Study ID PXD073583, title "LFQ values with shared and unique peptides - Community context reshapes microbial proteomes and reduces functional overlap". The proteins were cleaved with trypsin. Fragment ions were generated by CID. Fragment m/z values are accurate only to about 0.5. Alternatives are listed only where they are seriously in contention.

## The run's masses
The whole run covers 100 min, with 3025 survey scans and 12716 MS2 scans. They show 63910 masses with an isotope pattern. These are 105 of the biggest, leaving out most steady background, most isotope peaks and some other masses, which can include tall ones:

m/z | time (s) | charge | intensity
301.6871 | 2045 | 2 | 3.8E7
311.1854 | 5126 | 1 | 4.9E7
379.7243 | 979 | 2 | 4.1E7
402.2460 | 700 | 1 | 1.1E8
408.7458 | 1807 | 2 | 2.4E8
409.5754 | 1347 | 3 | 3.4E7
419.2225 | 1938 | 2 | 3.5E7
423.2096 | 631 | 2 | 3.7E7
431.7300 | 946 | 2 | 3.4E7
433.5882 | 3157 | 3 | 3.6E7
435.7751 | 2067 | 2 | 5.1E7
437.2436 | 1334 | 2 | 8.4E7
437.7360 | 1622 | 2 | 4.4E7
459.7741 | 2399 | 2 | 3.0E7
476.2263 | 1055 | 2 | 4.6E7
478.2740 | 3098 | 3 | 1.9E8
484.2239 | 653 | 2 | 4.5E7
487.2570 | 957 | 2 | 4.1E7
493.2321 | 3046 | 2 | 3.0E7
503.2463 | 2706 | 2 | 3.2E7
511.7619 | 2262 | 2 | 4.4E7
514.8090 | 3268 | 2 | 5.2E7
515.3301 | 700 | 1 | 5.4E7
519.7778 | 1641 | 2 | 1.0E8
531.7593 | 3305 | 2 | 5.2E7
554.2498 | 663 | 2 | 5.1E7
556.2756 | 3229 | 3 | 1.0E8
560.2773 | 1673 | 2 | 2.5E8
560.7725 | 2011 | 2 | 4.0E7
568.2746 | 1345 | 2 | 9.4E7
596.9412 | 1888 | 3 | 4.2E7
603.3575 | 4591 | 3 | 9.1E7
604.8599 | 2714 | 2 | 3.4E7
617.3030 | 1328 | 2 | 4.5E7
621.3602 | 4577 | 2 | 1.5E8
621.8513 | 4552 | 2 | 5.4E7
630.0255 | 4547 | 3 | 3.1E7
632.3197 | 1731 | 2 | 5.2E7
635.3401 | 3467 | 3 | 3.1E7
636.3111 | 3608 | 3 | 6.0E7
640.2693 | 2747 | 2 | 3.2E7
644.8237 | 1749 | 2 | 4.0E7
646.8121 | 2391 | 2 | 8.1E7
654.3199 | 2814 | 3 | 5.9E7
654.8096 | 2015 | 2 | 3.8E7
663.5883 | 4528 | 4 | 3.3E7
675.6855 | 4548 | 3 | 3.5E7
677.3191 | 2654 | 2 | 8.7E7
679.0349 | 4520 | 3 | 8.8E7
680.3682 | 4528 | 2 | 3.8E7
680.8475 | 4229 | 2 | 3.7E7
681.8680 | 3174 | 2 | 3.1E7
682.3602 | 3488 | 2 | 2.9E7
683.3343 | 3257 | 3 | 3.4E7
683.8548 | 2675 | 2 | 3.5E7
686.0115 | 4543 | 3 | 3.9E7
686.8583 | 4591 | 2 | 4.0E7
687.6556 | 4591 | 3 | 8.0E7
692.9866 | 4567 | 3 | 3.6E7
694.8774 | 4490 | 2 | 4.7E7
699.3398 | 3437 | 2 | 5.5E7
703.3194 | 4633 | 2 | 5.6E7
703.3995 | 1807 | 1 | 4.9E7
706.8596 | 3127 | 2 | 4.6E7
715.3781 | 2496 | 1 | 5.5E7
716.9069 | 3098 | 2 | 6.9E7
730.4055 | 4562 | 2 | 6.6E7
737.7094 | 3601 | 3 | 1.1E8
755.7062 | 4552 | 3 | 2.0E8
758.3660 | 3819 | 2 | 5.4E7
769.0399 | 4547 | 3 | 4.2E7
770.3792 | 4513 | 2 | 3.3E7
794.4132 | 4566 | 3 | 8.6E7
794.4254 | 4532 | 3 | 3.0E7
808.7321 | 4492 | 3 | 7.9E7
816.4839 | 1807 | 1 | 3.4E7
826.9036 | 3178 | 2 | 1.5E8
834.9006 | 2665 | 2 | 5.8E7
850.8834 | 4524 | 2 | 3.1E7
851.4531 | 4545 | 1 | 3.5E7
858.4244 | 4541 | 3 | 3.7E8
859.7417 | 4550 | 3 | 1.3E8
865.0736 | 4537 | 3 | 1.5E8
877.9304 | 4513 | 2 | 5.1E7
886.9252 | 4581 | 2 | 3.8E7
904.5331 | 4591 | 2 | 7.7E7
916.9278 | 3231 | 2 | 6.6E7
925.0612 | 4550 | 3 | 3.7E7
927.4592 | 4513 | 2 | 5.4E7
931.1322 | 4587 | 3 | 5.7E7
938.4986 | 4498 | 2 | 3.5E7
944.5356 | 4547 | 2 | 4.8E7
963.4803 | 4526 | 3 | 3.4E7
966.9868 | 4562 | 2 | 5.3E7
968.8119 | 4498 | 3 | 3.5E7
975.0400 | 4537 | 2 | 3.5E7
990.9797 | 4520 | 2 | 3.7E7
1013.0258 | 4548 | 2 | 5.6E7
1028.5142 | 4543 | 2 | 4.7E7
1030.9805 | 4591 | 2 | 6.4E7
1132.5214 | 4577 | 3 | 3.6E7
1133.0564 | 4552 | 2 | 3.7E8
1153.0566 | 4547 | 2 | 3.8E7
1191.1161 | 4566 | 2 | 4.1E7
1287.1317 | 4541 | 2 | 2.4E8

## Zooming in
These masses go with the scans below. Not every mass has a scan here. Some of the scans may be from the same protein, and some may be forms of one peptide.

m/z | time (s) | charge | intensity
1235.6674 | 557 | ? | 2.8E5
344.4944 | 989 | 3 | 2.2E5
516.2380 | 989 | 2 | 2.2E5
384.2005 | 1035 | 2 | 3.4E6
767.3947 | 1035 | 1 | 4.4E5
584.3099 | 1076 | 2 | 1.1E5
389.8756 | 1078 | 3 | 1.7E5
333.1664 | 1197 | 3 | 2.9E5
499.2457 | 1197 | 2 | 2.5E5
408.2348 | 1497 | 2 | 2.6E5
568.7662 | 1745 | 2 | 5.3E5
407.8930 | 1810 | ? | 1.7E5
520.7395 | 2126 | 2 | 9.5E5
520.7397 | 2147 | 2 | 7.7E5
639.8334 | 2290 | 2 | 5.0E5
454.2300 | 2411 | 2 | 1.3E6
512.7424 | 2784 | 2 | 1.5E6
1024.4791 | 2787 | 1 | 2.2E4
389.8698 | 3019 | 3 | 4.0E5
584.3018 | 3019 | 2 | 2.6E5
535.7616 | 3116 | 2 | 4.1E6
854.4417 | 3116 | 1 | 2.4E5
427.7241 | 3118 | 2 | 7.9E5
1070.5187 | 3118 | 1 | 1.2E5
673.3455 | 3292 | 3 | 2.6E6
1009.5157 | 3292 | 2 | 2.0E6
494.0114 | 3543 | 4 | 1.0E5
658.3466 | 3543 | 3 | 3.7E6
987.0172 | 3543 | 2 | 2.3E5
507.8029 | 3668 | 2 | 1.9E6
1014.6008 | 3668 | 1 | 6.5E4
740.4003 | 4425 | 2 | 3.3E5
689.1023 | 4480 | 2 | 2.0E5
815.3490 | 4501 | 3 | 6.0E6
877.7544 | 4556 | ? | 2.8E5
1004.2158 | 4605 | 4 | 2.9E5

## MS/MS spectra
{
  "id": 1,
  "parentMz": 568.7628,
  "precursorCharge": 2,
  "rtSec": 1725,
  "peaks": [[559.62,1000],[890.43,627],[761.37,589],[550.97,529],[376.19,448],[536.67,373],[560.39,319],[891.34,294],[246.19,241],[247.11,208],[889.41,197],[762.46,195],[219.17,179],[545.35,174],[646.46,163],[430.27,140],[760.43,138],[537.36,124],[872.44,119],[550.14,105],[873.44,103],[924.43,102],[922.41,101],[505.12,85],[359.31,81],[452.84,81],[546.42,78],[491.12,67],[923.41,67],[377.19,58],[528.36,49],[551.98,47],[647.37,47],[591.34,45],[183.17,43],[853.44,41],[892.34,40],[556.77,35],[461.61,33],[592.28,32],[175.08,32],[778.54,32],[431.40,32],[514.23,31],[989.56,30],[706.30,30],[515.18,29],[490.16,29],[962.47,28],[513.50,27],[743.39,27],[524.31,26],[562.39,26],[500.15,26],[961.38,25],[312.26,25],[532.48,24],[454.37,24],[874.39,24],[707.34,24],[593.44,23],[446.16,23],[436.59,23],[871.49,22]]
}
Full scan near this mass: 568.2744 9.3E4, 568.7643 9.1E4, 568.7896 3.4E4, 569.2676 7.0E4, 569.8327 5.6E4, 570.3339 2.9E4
Best candidate: MDEDTVSAIR (0.80)
Matched peaks: 175.08 y1, 219.17 a2, 247.11 b2, 359.31 y3, 376.19 b3, 377.19 b3 isotope, 491.12 b4, 528.36 y5-NH3, 545.35 y5, 546.42 y5 isotope, 559.62 precursor-H2O++, 646.46 y6, 647.37 y6 isotope, 743.39 y7-H2O, 761.37 y7, 762.46 y7 isotope, 872.44 y8-H2O, 890.43 y8, 891.34 y8 isotope, 962.47 b9

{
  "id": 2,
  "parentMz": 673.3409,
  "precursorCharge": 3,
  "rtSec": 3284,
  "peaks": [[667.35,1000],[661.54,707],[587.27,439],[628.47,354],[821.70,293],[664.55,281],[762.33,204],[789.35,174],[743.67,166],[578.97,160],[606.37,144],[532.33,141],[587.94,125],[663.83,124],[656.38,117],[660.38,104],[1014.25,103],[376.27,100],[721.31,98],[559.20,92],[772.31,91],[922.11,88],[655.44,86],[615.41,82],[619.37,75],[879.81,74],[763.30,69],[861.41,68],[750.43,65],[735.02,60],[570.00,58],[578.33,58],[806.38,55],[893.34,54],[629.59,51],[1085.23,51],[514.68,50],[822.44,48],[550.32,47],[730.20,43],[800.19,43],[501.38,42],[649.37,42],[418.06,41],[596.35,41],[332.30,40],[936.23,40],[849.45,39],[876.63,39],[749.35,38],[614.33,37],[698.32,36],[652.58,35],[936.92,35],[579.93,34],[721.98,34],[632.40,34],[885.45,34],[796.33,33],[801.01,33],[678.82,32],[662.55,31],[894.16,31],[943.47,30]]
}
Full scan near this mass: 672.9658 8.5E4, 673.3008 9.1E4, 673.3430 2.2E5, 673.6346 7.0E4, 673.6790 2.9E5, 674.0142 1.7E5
Best candidate: LGAFGLTEPGAGTDAQGVQTK (0.90)
Matched peaks: 376.27 y3, 532.33 y5, 559.20 b6, 587.27 b13++, 606.37 y13-H2O++, 615.41 y13++, 632.40 a7, 660.38 y6 or b7, 667.35 precursor-H2O+++, 721.31 y15-H2O++, 772.31 b17++, 789.35 b8, 943.47 b10

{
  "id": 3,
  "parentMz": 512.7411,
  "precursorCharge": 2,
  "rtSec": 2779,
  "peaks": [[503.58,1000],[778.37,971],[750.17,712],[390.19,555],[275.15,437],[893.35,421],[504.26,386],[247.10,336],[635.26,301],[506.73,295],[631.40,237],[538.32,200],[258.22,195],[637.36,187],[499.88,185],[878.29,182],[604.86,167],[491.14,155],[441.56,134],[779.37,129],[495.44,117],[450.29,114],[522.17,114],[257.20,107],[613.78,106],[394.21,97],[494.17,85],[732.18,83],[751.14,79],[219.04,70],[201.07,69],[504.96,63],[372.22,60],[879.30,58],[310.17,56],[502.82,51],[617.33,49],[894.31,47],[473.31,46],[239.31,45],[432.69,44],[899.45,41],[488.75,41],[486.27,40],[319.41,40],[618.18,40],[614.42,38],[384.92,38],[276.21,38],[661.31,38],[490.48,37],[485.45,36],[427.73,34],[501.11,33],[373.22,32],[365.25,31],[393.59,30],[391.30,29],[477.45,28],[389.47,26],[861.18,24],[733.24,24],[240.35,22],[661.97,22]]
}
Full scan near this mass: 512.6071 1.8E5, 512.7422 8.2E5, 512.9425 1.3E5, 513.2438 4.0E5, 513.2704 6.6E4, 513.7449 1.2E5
Best candidate: MDFQLDQK (0.99)
Matched peaks: 219.04 a2, 247.10 b2, 257.20 y2-H2O, 258.22 y2-NH3, 275.15 y2, 372.22 y3-H2O, 390.19 y3, 391.30 y3 isotope, 394.21 b3, 486.27 y4-NH3, 494.17 a4, 503.58 precursor-H2O++, 522.17 b4, 617.33 b5-H2O, 631.40 y5, 635.26 b5, 750.17 b6, 751.14 b6 isotope, 778.37 y6, 779.37 y6 isotope, 878.29 b7, 879.30 b7 isotope, 893.35 y7, 894.31 y7 isotope

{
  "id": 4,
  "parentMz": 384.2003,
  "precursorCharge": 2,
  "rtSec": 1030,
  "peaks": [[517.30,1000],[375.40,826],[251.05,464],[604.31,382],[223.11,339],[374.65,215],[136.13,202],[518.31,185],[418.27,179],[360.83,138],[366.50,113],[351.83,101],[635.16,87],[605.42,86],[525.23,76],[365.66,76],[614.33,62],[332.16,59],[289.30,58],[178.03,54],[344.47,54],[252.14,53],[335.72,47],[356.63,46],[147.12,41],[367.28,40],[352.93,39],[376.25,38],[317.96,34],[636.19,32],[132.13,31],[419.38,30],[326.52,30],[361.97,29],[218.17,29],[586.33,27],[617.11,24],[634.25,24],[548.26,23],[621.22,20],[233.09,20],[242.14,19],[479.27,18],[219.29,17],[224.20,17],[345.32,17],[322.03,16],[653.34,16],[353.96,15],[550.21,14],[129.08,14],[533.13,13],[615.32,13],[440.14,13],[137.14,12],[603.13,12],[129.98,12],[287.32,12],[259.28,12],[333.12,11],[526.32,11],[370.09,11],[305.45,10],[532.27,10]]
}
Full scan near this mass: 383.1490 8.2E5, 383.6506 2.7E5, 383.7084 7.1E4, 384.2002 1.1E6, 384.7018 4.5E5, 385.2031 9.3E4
Best candidate: YSVEAAK (0.95)
Matched peaks: 147.12 y1, 218.17 y2, 223.11 a2, 233.09 b2-H2O, 251.05 b2, 289.30 y3, 332.16 b3-H2O, 375.40 precursor-H2O++, 418.27 y4, 419.38 y4 isotope, 517.30 y5, 518.31 y5 isotope, 586.33 y6-H2O, 604.31 y6, 605.42 y6 isotope, 621.22 b6

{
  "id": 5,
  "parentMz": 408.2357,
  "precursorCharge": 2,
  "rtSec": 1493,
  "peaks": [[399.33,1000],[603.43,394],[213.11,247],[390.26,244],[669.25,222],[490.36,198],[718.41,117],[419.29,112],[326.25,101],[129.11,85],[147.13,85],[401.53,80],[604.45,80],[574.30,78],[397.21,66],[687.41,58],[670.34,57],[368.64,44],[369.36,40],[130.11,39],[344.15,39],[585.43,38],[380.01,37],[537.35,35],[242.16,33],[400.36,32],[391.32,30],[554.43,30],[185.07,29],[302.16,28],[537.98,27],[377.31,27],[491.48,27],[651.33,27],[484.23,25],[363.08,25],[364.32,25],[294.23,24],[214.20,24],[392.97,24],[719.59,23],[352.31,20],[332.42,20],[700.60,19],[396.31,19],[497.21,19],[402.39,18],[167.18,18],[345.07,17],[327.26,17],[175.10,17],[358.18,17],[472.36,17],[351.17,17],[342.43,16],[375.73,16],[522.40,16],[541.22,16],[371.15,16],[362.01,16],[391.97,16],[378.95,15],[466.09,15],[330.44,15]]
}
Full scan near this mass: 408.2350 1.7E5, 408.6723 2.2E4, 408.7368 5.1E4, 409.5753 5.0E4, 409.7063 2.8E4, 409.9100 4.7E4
Best candidate: PDLASGKK (0.99)
Matched peaks: 129.11 y1-H2O, 147.13 y1, 185.07 a2, 213.11 b2, 326.25 b3, 397.21 b4, 399.33 precursor-H2O++, 419.29 y4, 484.23 b5, 490.36 y5, 491.48 y5 isotope, 585.43 y6-H2O, 603.43 y6, 604.45 y6 isotope, 651.33 b7-H2O, 669.25 b7, 670.34 b7 isotope, 718.41 y7, 719.59 y7 isotope

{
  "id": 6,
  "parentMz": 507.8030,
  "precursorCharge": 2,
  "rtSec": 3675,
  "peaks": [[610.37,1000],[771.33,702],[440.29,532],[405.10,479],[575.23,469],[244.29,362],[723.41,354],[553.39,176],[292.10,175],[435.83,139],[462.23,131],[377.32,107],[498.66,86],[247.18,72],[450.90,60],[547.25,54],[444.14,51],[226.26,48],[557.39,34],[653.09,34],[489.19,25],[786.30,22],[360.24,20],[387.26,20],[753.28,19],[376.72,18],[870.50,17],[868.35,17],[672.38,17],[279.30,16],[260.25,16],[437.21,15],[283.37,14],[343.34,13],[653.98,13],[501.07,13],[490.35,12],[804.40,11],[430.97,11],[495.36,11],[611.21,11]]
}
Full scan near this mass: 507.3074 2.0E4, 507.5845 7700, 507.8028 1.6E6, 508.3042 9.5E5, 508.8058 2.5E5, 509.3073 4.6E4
Best candidate: SGFLGIPVPK (0.99)
Matched peaks: 226.26 y2-H2O, 244.29 y2, 292.10 b3, 377.32 a4, 405.10 b4, 435.83 y8++, 440.29 y4, 444.14 b5-H2O, 462.23 b5, 498.66 precursor-H2O++, 547.25 a6, 553.39 y5, 557.39 b6-H2O, 575.23 b6, 610.37 y6, 611.21 y6 isotope, 672.38 b7, 723.41 y7, 771.33 b8

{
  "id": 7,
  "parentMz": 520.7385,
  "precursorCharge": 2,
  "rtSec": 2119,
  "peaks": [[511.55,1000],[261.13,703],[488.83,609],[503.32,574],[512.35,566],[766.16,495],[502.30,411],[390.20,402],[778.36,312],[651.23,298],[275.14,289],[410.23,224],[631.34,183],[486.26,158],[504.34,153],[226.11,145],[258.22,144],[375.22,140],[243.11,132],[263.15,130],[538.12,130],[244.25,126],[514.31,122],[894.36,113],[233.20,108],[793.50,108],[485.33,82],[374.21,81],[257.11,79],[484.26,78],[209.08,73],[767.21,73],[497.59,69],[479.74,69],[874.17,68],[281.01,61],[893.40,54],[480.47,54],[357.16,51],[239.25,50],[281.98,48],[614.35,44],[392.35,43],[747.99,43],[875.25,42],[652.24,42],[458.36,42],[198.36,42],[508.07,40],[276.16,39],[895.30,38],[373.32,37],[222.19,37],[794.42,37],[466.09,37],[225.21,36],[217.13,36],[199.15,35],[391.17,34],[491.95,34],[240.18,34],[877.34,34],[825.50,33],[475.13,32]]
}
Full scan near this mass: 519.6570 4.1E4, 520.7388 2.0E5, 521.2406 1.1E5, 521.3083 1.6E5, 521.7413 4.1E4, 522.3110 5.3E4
Compared with scan 3, the neutral mass is about 15.99 Da heavier. The peaks in common include scan 3's y2, y3, y5, y6 and y7. Moved by the same mass: scan 3's b2 to 263.15, b3 to 410.23, b4 to 538.12, b5 to 651.23, b6 to 766.16.
Best candidate: M(+15.99)DFQLDQK (0.99)
Matched peaks: 243.11 y4-H2O++, 257.11 y2-H2O, 258.22 y2-NH3, 263.15 b2, 275.14 y2, 390.20 y3, 391.17 y3 isotope, 410.23 b3, 485.33 y4-H2O, 486.26 y4-NH3, 503.32 y4, 504.34 y4 isotope, 511.55 precursor-H2O++, 538.12 b4, 614.35 y5-NH3, 631.34 y5, 651.23 b5, 652.24 b5 isotope, 766.16 b6, 767.21 b6 isotope, 778.36 y6, 877.34 b7-NH3, 893.40 y7, 894.36 b7, 895.30 b7 isotope

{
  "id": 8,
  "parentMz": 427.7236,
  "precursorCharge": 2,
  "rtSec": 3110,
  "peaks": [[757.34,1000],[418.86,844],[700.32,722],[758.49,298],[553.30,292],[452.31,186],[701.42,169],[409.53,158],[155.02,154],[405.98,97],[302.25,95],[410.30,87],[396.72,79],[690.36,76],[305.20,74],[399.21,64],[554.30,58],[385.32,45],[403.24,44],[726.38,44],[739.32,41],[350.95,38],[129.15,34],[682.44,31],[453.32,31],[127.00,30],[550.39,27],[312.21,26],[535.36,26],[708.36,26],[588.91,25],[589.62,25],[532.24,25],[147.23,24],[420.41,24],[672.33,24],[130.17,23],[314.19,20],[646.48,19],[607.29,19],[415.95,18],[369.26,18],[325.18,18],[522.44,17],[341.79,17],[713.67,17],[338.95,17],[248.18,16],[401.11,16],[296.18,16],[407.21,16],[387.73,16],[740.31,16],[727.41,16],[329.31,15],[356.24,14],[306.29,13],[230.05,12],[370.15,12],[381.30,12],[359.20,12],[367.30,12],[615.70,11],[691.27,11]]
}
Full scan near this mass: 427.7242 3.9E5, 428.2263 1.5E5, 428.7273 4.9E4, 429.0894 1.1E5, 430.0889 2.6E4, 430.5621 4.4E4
Best candidate: PGFTFGTK (0.99)
Matched peaks: 127.00 a2, 129.15 y1-H2O, 147.23 y1, 155.02 b2, 302.25 b3, 305.20 y3, 350.95 y6++, 385.32 b4-H2O, 403.24 b4, 418.86 precursor-H2O++, 452.31 y4, 453.32 y4 isotope, 532.24 b5-H2O, 535.36 y5-H2O, 550.39 b5, 553.30 y5, 554.30 y5 isotope, 682.44 y6-H2O, 690.36 b7-H2O, 691.27 b7-H2O isotope, 700.32 y6, 701.42 y6 isotope, 708.36 b7, 739.32 y7-H2O, 740.31 y7-H2O isotope, 757.34 y7, 758.49 y7 isotope

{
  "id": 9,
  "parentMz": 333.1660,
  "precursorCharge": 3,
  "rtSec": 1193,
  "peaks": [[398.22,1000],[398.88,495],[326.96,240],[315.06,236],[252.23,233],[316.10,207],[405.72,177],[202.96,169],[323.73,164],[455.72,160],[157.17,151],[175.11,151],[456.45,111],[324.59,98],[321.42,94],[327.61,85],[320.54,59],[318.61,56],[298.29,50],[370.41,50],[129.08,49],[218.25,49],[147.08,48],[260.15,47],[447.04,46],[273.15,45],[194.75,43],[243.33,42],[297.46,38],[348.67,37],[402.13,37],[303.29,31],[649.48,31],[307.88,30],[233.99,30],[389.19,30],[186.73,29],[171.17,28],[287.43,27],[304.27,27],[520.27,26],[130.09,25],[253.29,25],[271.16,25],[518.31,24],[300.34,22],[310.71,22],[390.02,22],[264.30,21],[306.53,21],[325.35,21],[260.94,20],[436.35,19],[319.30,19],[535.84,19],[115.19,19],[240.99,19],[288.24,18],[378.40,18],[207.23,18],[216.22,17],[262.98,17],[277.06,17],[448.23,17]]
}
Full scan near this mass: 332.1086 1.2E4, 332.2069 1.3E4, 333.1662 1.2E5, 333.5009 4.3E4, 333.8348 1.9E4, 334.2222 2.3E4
Best candidate: SDYEDKIK (0.99)
Matched peaks: 147.08 y1, 175.11 a2, 202.96 b2, 252.23 y4++, 260.15 y2, 398.22 y6++, 455.72 y7++

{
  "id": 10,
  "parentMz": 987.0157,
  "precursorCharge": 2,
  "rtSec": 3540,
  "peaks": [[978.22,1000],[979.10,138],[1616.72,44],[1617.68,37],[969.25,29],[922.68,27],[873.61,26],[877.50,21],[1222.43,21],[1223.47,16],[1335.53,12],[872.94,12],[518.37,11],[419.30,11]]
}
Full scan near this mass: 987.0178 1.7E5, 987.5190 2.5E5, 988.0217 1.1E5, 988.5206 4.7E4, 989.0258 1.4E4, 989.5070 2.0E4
Best candidate: EVKPLAIETDETEVFPR (0.99)
Matched peaks: 419.30 y3, 518.37 y4, 877.50 y7, 922.68 y16++, 978.22 precursor-H2O++, 1222.43 y10, 1223.47 y10 isotope, 1335.53 y11, 1616.72 y14, 1617.68 y14 isotope

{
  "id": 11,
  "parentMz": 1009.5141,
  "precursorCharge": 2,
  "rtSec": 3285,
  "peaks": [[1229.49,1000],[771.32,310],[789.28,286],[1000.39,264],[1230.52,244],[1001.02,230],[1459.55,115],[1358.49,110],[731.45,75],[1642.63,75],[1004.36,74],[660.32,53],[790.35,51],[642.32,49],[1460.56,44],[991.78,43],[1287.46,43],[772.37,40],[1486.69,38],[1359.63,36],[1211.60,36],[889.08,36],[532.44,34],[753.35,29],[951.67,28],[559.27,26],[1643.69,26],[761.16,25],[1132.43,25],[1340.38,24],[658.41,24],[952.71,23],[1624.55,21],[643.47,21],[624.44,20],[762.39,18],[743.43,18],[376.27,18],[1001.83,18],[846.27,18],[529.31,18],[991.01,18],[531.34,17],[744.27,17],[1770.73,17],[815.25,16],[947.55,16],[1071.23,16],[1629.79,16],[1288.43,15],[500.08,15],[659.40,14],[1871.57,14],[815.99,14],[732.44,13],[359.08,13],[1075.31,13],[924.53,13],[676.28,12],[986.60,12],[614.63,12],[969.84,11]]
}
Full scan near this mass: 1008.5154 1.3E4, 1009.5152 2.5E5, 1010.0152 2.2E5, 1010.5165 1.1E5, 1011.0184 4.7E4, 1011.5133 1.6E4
Best candidate: LGAFGLTEPGAGTDAQGVQTK (0.99)
Matched peaks: 559.27 b6, 731.45 y7, 732.44 y7 isotope, 761.16 a8, 771.32 b8-H2O, 772.37 b8-H2O isotope, 789.28 b8, 790.35 b8 isotope, 846.27 y8, 889.08 y18++, 1000.39 precursor-H2O++, 1004.36 y10, 1132.43 y12, 1211.60 y13-H2O, 1229.49 y13, 1230.52 y13 isotope, 1287.46 b14, 1288.43 b14 isotope, 1358.49 y14 or b15, 1459.55 y15, 1460.56 y15 isotope, 1486.69 b16, 1624.55 b18-H2O, 1642.63 b18, 1643.69 b18 isotope, 1770.73 b19

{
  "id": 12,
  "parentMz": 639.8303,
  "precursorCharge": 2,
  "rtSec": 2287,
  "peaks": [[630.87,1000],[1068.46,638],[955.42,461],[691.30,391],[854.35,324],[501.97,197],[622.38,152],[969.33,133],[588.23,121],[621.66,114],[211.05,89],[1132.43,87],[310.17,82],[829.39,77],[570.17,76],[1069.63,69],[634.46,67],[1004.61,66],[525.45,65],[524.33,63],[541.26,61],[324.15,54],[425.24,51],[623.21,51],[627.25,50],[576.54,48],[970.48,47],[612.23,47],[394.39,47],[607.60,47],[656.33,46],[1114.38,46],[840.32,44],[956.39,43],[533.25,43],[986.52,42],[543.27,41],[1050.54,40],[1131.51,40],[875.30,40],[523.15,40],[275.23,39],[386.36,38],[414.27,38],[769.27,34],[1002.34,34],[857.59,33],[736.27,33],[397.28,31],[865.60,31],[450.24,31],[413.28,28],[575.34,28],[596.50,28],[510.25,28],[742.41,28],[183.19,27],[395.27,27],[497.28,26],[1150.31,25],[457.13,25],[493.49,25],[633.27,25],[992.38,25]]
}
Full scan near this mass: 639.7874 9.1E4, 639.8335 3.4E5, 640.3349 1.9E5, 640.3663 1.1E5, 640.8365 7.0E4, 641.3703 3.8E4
Best candidate: PILTYGTEEQK (0.99)
Matched peaks: 183.19 a2, 211.05 b2, 275.23 y2, 324.15 b3, 397.28 a4, 425.24 b4, 533.25 y4, 588.23 b5, 627.25 b6-H2O, 630.87 precursor-H2O++, 691.30 y6, 854.35 y7, 955.42 y8, 956.39 y8 isotope, 986.52 b9-H2O, 1050.54 y9-H2O, 1068.46 y9, 1069.63 y9 isotope, 1132.43 b10

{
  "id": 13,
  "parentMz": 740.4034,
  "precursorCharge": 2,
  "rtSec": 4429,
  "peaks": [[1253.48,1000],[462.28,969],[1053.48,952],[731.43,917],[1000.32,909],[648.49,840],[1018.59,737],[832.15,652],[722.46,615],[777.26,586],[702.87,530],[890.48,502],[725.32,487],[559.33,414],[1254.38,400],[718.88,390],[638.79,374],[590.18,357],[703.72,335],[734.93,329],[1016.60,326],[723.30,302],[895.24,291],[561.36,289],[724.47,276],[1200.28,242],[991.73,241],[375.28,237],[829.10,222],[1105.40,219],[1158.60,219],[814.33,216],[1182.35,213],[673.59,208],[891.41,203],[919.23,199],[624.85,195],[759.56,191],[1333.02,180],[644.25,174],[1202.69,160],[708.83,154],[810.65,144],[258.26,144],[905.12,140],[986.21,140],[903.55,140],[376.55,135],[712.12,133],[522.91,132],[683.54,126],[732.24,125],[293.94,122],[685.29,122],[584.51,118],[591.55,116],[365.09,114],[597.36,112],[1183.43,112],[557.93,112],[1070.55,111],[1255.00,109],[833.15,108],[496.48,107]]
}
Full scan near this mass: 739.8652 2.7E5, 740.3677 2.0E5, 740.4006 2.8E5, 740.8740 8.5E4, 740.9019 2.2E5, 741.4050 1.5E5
Best candidate: LIAEYLESVSLDK (0.99)
Matched peaks: 375.28 y3, 462.28 y4, 561.36 y5, 590.18 b5, 648.49 y6, 685.29 b6-H2O, 731.43 precursor-H2O++, 777.26 y7, 814.33 b7-H2O, 890.48 y8, 891.41 y8 isotope, 1018.59 b9, 1053.48 y9, 1105.40 b10, 1182.35 y10, 1183.43 y10 isotope, 1253.48 y11, 1254.38 y11 isotope

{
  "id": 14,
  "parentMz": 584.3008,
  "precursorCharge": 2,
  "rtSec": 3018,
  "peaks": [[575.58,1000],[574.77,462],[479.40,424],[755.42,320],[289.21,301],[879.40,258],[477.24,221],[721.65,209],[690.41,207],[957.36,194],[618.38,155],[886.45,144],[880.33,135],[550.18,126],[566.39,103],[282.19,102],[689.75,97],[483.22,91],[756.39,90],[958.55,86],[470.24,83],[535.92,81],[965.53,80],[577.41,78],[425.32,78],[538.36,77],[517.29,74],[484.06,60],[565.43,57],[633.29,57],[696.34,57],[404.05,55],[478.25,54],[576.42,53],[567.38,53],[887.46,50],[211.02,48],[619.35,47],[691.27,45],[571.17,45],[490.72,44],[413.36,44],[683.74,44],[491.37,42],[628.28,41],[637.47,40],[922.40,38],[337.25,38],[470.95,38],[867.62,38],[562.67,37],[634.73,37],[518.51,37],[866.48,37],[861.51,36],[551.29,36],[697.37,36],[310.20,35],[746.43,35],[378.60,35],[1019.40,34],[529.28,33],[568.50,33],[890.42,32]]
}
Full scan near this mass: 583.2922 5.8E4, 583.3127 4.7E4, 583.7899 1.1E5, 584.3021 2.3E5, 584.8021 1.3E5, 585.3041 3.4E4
Best candidate: PIAMHTLDGGR (0.99)
Matched peaks: 282.19 b3, 289.21 y3, 413.36 b4, 470.24 y9-H2O++, 479.40 y9++, 517.29 y5, 535.92 y10++, 550.18 b5, 551.29 b5 isotope, 575.58 precursor-H2O++, 618.38 y6, 619.35 y6 isotope, 633.29 b6-H2O, 746.43 b7-H2O, 755.42 y7, 756.39 y7 isotope, 861.51 b8-H2O, 879.40 b8, 880.33 b8 isotope, 886.45 y8, 887.46 y8 isotope, 957.36 y9, 958.55 y9 isotope, 965.53 a10

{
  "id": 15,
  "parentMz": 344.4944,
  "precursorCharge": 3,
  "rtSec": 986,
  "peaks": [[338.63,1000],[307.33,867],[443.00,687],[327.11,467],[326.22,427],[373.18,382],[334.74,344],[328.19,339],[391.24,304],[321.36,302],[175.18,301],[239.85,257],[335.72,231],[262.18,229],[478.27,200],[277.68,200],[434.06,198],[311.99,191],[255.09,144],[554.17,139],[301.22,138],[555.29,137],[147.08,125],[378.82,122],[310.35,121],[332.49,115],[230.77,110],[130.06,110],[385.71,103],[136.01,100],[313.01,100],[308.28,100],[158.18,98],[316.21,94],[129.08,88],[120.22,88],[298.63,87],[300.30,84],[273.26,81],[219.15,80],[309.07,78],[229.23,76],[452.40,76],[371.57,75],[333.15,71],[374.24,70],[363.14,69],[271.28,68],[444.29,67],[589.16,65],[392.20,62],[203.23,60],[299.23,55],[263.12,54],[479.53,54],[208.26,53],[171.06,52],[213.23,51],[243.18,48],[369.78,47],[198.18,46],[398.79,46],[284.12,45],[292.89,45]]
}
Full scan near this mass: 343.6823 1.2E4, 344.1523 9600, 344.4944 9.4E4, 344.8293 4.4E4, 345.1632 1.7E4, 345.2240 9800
Best candidate: FKSDYEDK (0.99)
Matched peaks: 136.01 imm Y, 147.08 y1, 230.77 b4-H2O++, 239.85 b4++, 262.18 y2, 277.68 y4++, 321.36 b5++, 338.63 precursor-H2O+++, 363.14 b3, 378.82 y6++, 385.71 b6++, 391.24 y3, 392.20 y3 isotope, 443.00 y7++, 478.27 b4

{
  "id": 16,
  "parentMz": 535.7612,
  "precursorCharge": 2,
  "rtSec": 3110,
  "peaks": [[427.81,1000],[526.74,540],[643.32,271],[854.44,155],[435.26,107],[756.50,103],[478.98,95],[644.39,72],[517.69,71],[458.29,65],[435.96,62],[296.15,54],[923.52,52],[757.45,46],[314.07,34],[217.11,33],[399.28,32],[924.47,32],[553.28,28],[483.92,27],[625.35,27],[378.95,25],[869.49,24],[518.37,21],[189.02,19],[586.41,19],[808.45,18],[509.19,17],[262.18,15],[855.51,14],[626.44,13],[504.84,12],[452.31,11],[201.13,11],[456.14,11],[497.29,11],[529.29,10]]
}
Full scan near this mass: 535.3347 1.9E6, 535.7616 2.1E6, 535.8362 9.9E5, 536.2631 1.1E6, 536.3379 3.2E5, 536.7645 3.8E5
Relative to scan 8, the neutral mass is about 216.08 Da heavier. Shared peaks include that scan's y4 and y5. Shifted by that mass: that scan's b3 to 518.37 (b5 here), b7 to 924.47 (b9 here).
Best candidate: DTPGFTFGTK (0.99)
Matched peaks: 217.11 b2, 296.15 b3-H2O, 314.07 b3, 427.81 y8++, 435.26 y4-NH3, 452.31 y4, 518.37 b5, 526.74 precursor-H2O++, 553.28 y5, 854.44 y8, 855.51 y8 isotope, 924.47 b9

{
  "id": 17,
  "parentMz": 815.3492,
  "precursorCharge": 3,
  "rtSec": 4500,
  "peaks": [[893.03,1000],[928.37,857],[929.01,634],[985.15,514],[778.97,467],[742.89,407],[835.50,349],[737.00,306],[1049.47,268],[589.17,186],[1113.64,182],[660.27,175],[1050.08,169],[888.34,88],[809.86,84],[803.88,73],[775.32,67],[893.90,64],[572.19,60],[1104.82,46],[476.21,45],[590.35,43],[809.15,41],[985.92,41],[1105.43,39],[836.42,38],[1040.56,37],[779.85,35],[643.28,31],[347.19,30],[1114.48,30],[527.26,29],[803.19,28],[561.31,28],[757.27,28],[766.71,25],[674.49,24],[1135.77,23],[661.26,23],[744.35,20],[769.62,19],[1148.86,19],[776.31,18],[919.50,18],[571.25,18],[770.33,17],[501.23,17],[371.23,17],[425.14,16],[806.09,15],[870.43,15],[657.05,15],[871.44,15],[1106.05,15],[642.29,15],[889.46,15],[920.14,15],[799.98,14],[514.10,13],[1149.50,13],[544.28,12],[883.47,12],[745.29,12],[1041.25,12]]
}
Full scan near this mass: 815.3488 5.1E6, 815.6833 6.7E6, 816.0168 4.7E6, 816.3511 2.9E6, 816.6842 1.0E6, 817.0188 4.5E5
Best candidate: unknown

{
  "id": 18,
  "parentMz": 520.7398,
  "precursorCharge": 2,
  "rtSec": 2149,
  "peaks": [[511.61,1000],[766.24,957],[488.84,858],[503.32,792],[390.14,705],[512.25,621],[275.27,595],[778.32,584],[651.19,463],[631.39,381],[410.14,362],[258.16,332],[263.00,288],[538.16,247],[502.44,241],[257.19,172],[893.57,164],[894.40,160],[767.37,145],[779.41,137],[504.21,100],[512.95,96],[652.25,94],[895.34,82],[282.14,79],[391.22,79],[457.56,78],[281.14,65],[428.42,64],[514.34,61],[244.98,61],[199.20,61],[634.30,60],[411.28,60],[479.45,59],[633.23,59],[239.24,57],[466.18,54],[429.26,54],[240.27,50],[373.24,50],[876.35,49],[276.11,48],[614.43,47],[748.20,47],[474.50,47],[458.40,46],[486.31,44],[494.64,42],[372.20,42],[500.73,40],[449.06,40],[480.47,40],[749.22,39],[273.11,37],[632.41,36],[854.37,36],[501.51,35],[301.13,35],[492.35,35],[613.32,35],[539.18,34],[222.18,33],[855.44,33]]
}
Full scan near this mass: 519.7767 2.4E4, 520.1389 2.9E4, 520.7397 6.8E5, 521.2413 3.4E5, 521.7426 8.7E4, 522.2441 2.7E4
Same precursor as scan 7. The peaks in common include scan 7's b5, b6, y2, y3, y4, y5, y6 and y7.
Best candidate: M(+15.99)DFQLDQK (0.99)
Matched peaks: 244.98 b2-H2O, 257.19 y2-H2O, 263.00 b2, 275.27 y2, 372.20 y3-H2O, 373.24 y3-NH3, 390.14 y3, 391.22 y3 isotope, 410.14 b3, 411.28 b3 isotope, 486.31 y4-NH3, 503.32 y4, 504.21 y4 isotope, 511.61 precursor-H2O++, 538.16 b4, 539.18 b4 isotope, 613.32 y5-H2O, 631.39 y5, 632.41 y5 isotope, 633.23 b5-H2O, 634.30 b5-NH3, 651.19 b5, 652.25 b5 isotope, 748.20 b6-H2O, 766.24 b6, 767.37 b6 isotope, 778.32 y6, 779.41 y6 isotope, 893.57 y7

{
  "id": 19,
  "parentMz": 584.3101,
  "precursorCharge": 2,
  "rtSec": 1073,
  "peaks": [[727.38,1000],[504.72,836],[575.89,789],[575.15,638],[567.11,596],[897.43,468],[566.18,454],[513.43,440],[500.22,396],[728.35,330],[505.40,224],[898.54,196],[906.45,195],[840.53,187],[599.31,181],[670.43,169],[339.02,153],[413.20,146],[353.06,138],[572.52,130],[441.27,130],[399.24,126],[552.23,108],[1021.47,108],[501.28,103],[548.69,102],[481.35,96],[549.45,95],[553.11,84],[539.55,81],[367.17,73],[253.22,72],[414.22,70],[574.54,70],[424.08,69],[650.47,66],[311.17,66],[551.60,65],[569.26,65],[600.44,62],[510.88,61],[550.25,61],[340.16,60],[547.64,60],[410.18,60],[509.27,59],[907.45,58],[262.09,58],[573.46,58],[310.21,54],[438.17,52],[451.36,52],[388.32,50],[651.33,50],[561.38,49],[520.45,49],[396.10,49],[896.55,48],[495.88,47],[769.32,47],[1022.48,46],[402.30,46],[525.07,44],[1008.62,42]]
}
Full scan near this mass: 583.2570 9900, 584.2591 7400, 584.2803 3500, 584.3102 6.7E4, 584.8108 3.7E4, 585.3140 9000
Best candidate: AAQGLGAVTHDK (0.99)
Matched peaks: 253.22 b3-H2O, 262.09 y2, 310.21 b4-H2O, 311.17 b4-NH3, 399.24 y3, 413.20 a5, 441.27 b5, 500.22 y4, 501.28 y4 isotope, 513.43 y10++, 552.23 b7-NH3, 569.26 b7, 575.15 precursor-H2O++, 599.31 y5, 600.44 y5 isotope, 650.47 b8-H2O, 670.43 y6, 727.38 y7, 728.35 y7 isotope, 769.32 b9, 840.53 y8, 897.43 y9, 898.54 y9 isotope, 906.45 b10, 907.45 b10 isotope, 1021.47 b11, 1022.48 b11 isotope

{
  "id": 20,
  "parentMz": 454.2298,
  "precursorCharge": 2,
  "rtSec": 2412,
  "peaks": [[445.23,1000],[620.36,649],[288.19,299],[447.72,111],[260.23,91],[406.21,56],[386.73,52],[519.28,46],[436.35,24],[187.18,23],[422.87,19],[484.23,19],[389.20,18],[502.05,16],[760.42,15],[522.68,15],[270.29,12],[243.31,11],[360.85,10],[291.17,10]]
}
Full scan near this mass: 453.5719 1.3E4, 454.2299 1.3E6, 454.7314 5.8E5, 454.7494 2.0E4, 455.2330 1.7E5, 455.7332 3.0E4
Best candidate: TWTLN(+0.98)GSK (0.98)
Matched peaks: 260.23 a2 or y5++, 288.19 b2, 291.17 y3, 406.21 y4, 445.23 precursor-H2O++, 484.23 b4-H2O, 519.28 y5, 620.36 y6

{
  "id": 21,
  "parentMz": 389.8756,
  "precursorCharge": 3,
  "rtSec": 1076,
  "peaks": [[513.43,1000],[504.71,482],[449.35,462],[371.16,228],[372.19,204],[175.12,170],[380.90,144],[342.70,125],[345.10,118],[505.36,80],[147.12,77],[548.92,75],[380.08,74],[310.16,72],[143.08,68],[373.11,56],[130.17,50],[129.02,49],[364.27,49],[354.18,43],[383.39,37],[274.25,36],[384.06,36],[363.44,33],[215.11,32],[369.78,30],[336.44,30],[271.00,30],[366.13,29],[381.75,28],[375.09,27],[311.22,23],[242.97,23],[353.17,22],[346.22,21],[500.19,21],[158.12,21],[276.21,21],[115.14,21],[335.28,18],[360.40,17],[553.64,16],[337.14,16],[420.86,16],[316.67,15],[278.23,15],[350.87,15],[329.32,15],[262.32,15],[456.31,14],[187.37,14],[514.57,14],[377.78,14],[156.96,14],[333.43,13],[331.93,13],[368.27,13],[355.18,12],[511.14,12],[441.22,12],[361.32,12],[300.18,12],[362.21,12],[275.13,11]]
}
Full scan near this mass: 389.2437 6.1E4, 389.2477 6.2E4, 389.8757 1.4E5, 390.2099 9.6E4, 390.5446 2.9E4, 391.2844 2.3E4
Best candidate: AAQGLGAVTHDK (0.99)
Matched peaks: 115.14 a2, 143.08 b2, 147.12 y1, 271.00 b3, 310.16 b4-H2O, 342.70 y10+++, 364.27 y7++, 449.35 y9++, 500.19 y4, 513.43 y10++, 548.92 y11++

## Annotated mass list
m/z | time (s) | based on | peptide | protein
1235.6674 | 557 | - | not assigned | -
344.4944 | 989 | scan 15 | FKSDYEDK | Zinc-ribbon domain-containing protein (A0A1M6B3I8)
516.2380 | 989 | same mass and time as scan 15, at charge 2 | FKSDYEDK | Zinc-ribbon domain-containing protein (A0A1M6B3I8)
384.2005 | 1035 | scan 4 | YSVEAAK | Butyryl-CoA dehydrogenase (A0A1M6DH61)
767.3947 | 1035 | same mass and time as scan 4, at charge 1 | YSVEAAK | Butyryl-CoA dehydrogenase (A0A1M6DH61)
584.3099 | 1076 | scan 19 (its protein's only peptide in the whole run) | AAQGLGAVTHDK | SCP domain-containing protein (A0A1M5ZPM4) (rests on one peptide)
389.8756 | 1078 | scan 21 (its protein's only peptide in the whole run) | AAQGLGAVTHDK | SCP domain-containing protein (A0A1M5ZPM4) (rests on one peptide)
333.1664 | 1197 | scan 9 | SDYEDKIK | Zinc-ribbon domain-containing protein (A0A1M6B3I8)
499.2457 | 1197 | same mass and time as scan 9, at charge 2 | SDYEDKIK | Zinc-ribbon domain-containing protein (A0A1M6B3I8)
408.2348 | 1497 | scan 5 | PDLASGKK | Butyryl-CoA dehydrogenase (A0A1M6DH61)
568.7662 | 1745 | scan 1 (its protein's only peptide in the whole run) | MDEDTVSAIR (uncertain) | Na/Pi cotransporter family protein (A0A2J4JNK7), if the peptide is right (rests on one peptide)
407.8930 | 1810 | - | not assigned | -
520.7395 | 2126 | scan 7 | M(+15.99)DFQLDQK | Butyryl-CoA dehydrogenase (A0A1M6DH61)
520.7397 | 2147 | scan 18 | M(+15.99)DFQLDQK | Butyryl-CoA dehydrogenase (A0A1M6DH61)
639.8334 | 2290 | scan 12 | PILTYGTEEQK | Butyryl-CoA dehydrogenase (A0A1M6DH61)
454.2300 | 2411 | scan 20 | TWTLN(+0.98)GSK | Butyryl-CoA dehydrogenase (A0A1M6DH61)
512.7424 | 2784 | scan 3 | MDFQLDQK | Butyryl-CoA dehydrogenase (A0A1M6DH61)
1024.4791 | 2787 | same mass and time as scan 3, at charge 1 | MDFQLDQK | Butyryl-CoA dehydrogenase (A0A1M6DH61)
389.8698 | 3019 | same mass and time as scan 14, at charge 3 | PIAMHTLDGGR | Butyryl-CoA dehydrogenase (A0A1M6DH61)
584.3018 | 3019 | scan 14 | PIAMHTLDGGR | Butyryl-CoA dehydrogenase (A0A1M6DH61)
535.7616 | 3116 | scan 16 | DTPGFTFGTK | Butyryl-CoA dehydrogenase (A0A1M6DH61)
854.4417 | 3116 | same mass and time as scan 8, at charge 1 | PGFTFGTK | Butyryl-CoA dehydrogenase (A0A1M6DH61)
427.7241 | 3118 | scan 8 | PGFTFGTK | Butyryl-CoA dehydrogenase (A0A1M6DH61)
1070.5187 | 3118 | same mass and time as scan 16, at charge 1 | DTPGFTFGTK | Butyryl-CoA dehydrogenase (A0A1M6DH61)
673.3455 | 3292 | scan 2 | LGAFGLTEPGAGTDAQGVQTK | Butyryl-CoA dehydrogenase (A0A1M6DH61)
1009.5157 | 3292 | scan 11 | LGAFGLTEPGAGTDAQGVQTK | Butyryl-CoA dehydrogenase (A0A1M6DH61)
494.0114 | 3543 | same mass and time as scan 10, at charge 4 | EVKPLAIETDETEVFPR | Butyryl-CoA dehydrogenase (A0A1M6DH61)
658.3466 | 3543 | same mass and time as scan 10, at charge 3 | EVKPLAIETDETEVFPR | Butyryl-CoA dehydrogenase (A0A1M6DH61)
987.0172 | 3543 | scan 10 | EVKPLAIETDETEVFPR | Butyryl-CoA dehydrogenase (A0A1M6DH61)
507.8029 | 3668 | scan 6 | SGFLGIPVPK | Butyryl-CoA dehydrogenase (A0A1M6DH61)
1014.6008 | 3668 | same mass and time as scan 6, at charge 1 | SGFLGIPVPK | Butyryl-CoA dehydrogenase (A0A1M6DH61)
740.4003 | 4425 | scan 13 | LIAEYLESVSLDK | Zinc-ribbon domain-containing protein (A0A1M6B3I8)
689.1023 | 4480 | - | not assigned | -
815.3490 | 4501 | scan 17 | not assigned | -
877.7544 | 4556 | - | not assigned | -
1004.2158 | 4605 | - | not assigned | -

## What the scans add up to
- Scans 2, 3, 4, 5, 6, 7, 8, 10, 11, 12, 14, 16, 18 and 20: 11 peptides of Butyryl-CoA dehydrogenase (SAMN02745229_03520, A0A1M6DH61, Butyrivibrio fibrisolvens). These scans cover residues 1-8, 23-39, 48-57, 97-107, 112-140, 149-156, 196-205, 240-250 and 319-325 of its 386 residues.
- Scans 9, 13 and 15: 3 peptides of Zinc-ribbon domain-containing protein (SAMN02745229_03081, A0A1M6B3I8, Butyrivibrio fibrisolvens). These scans cover residues 145-154 and 170-182 of its 536 residues.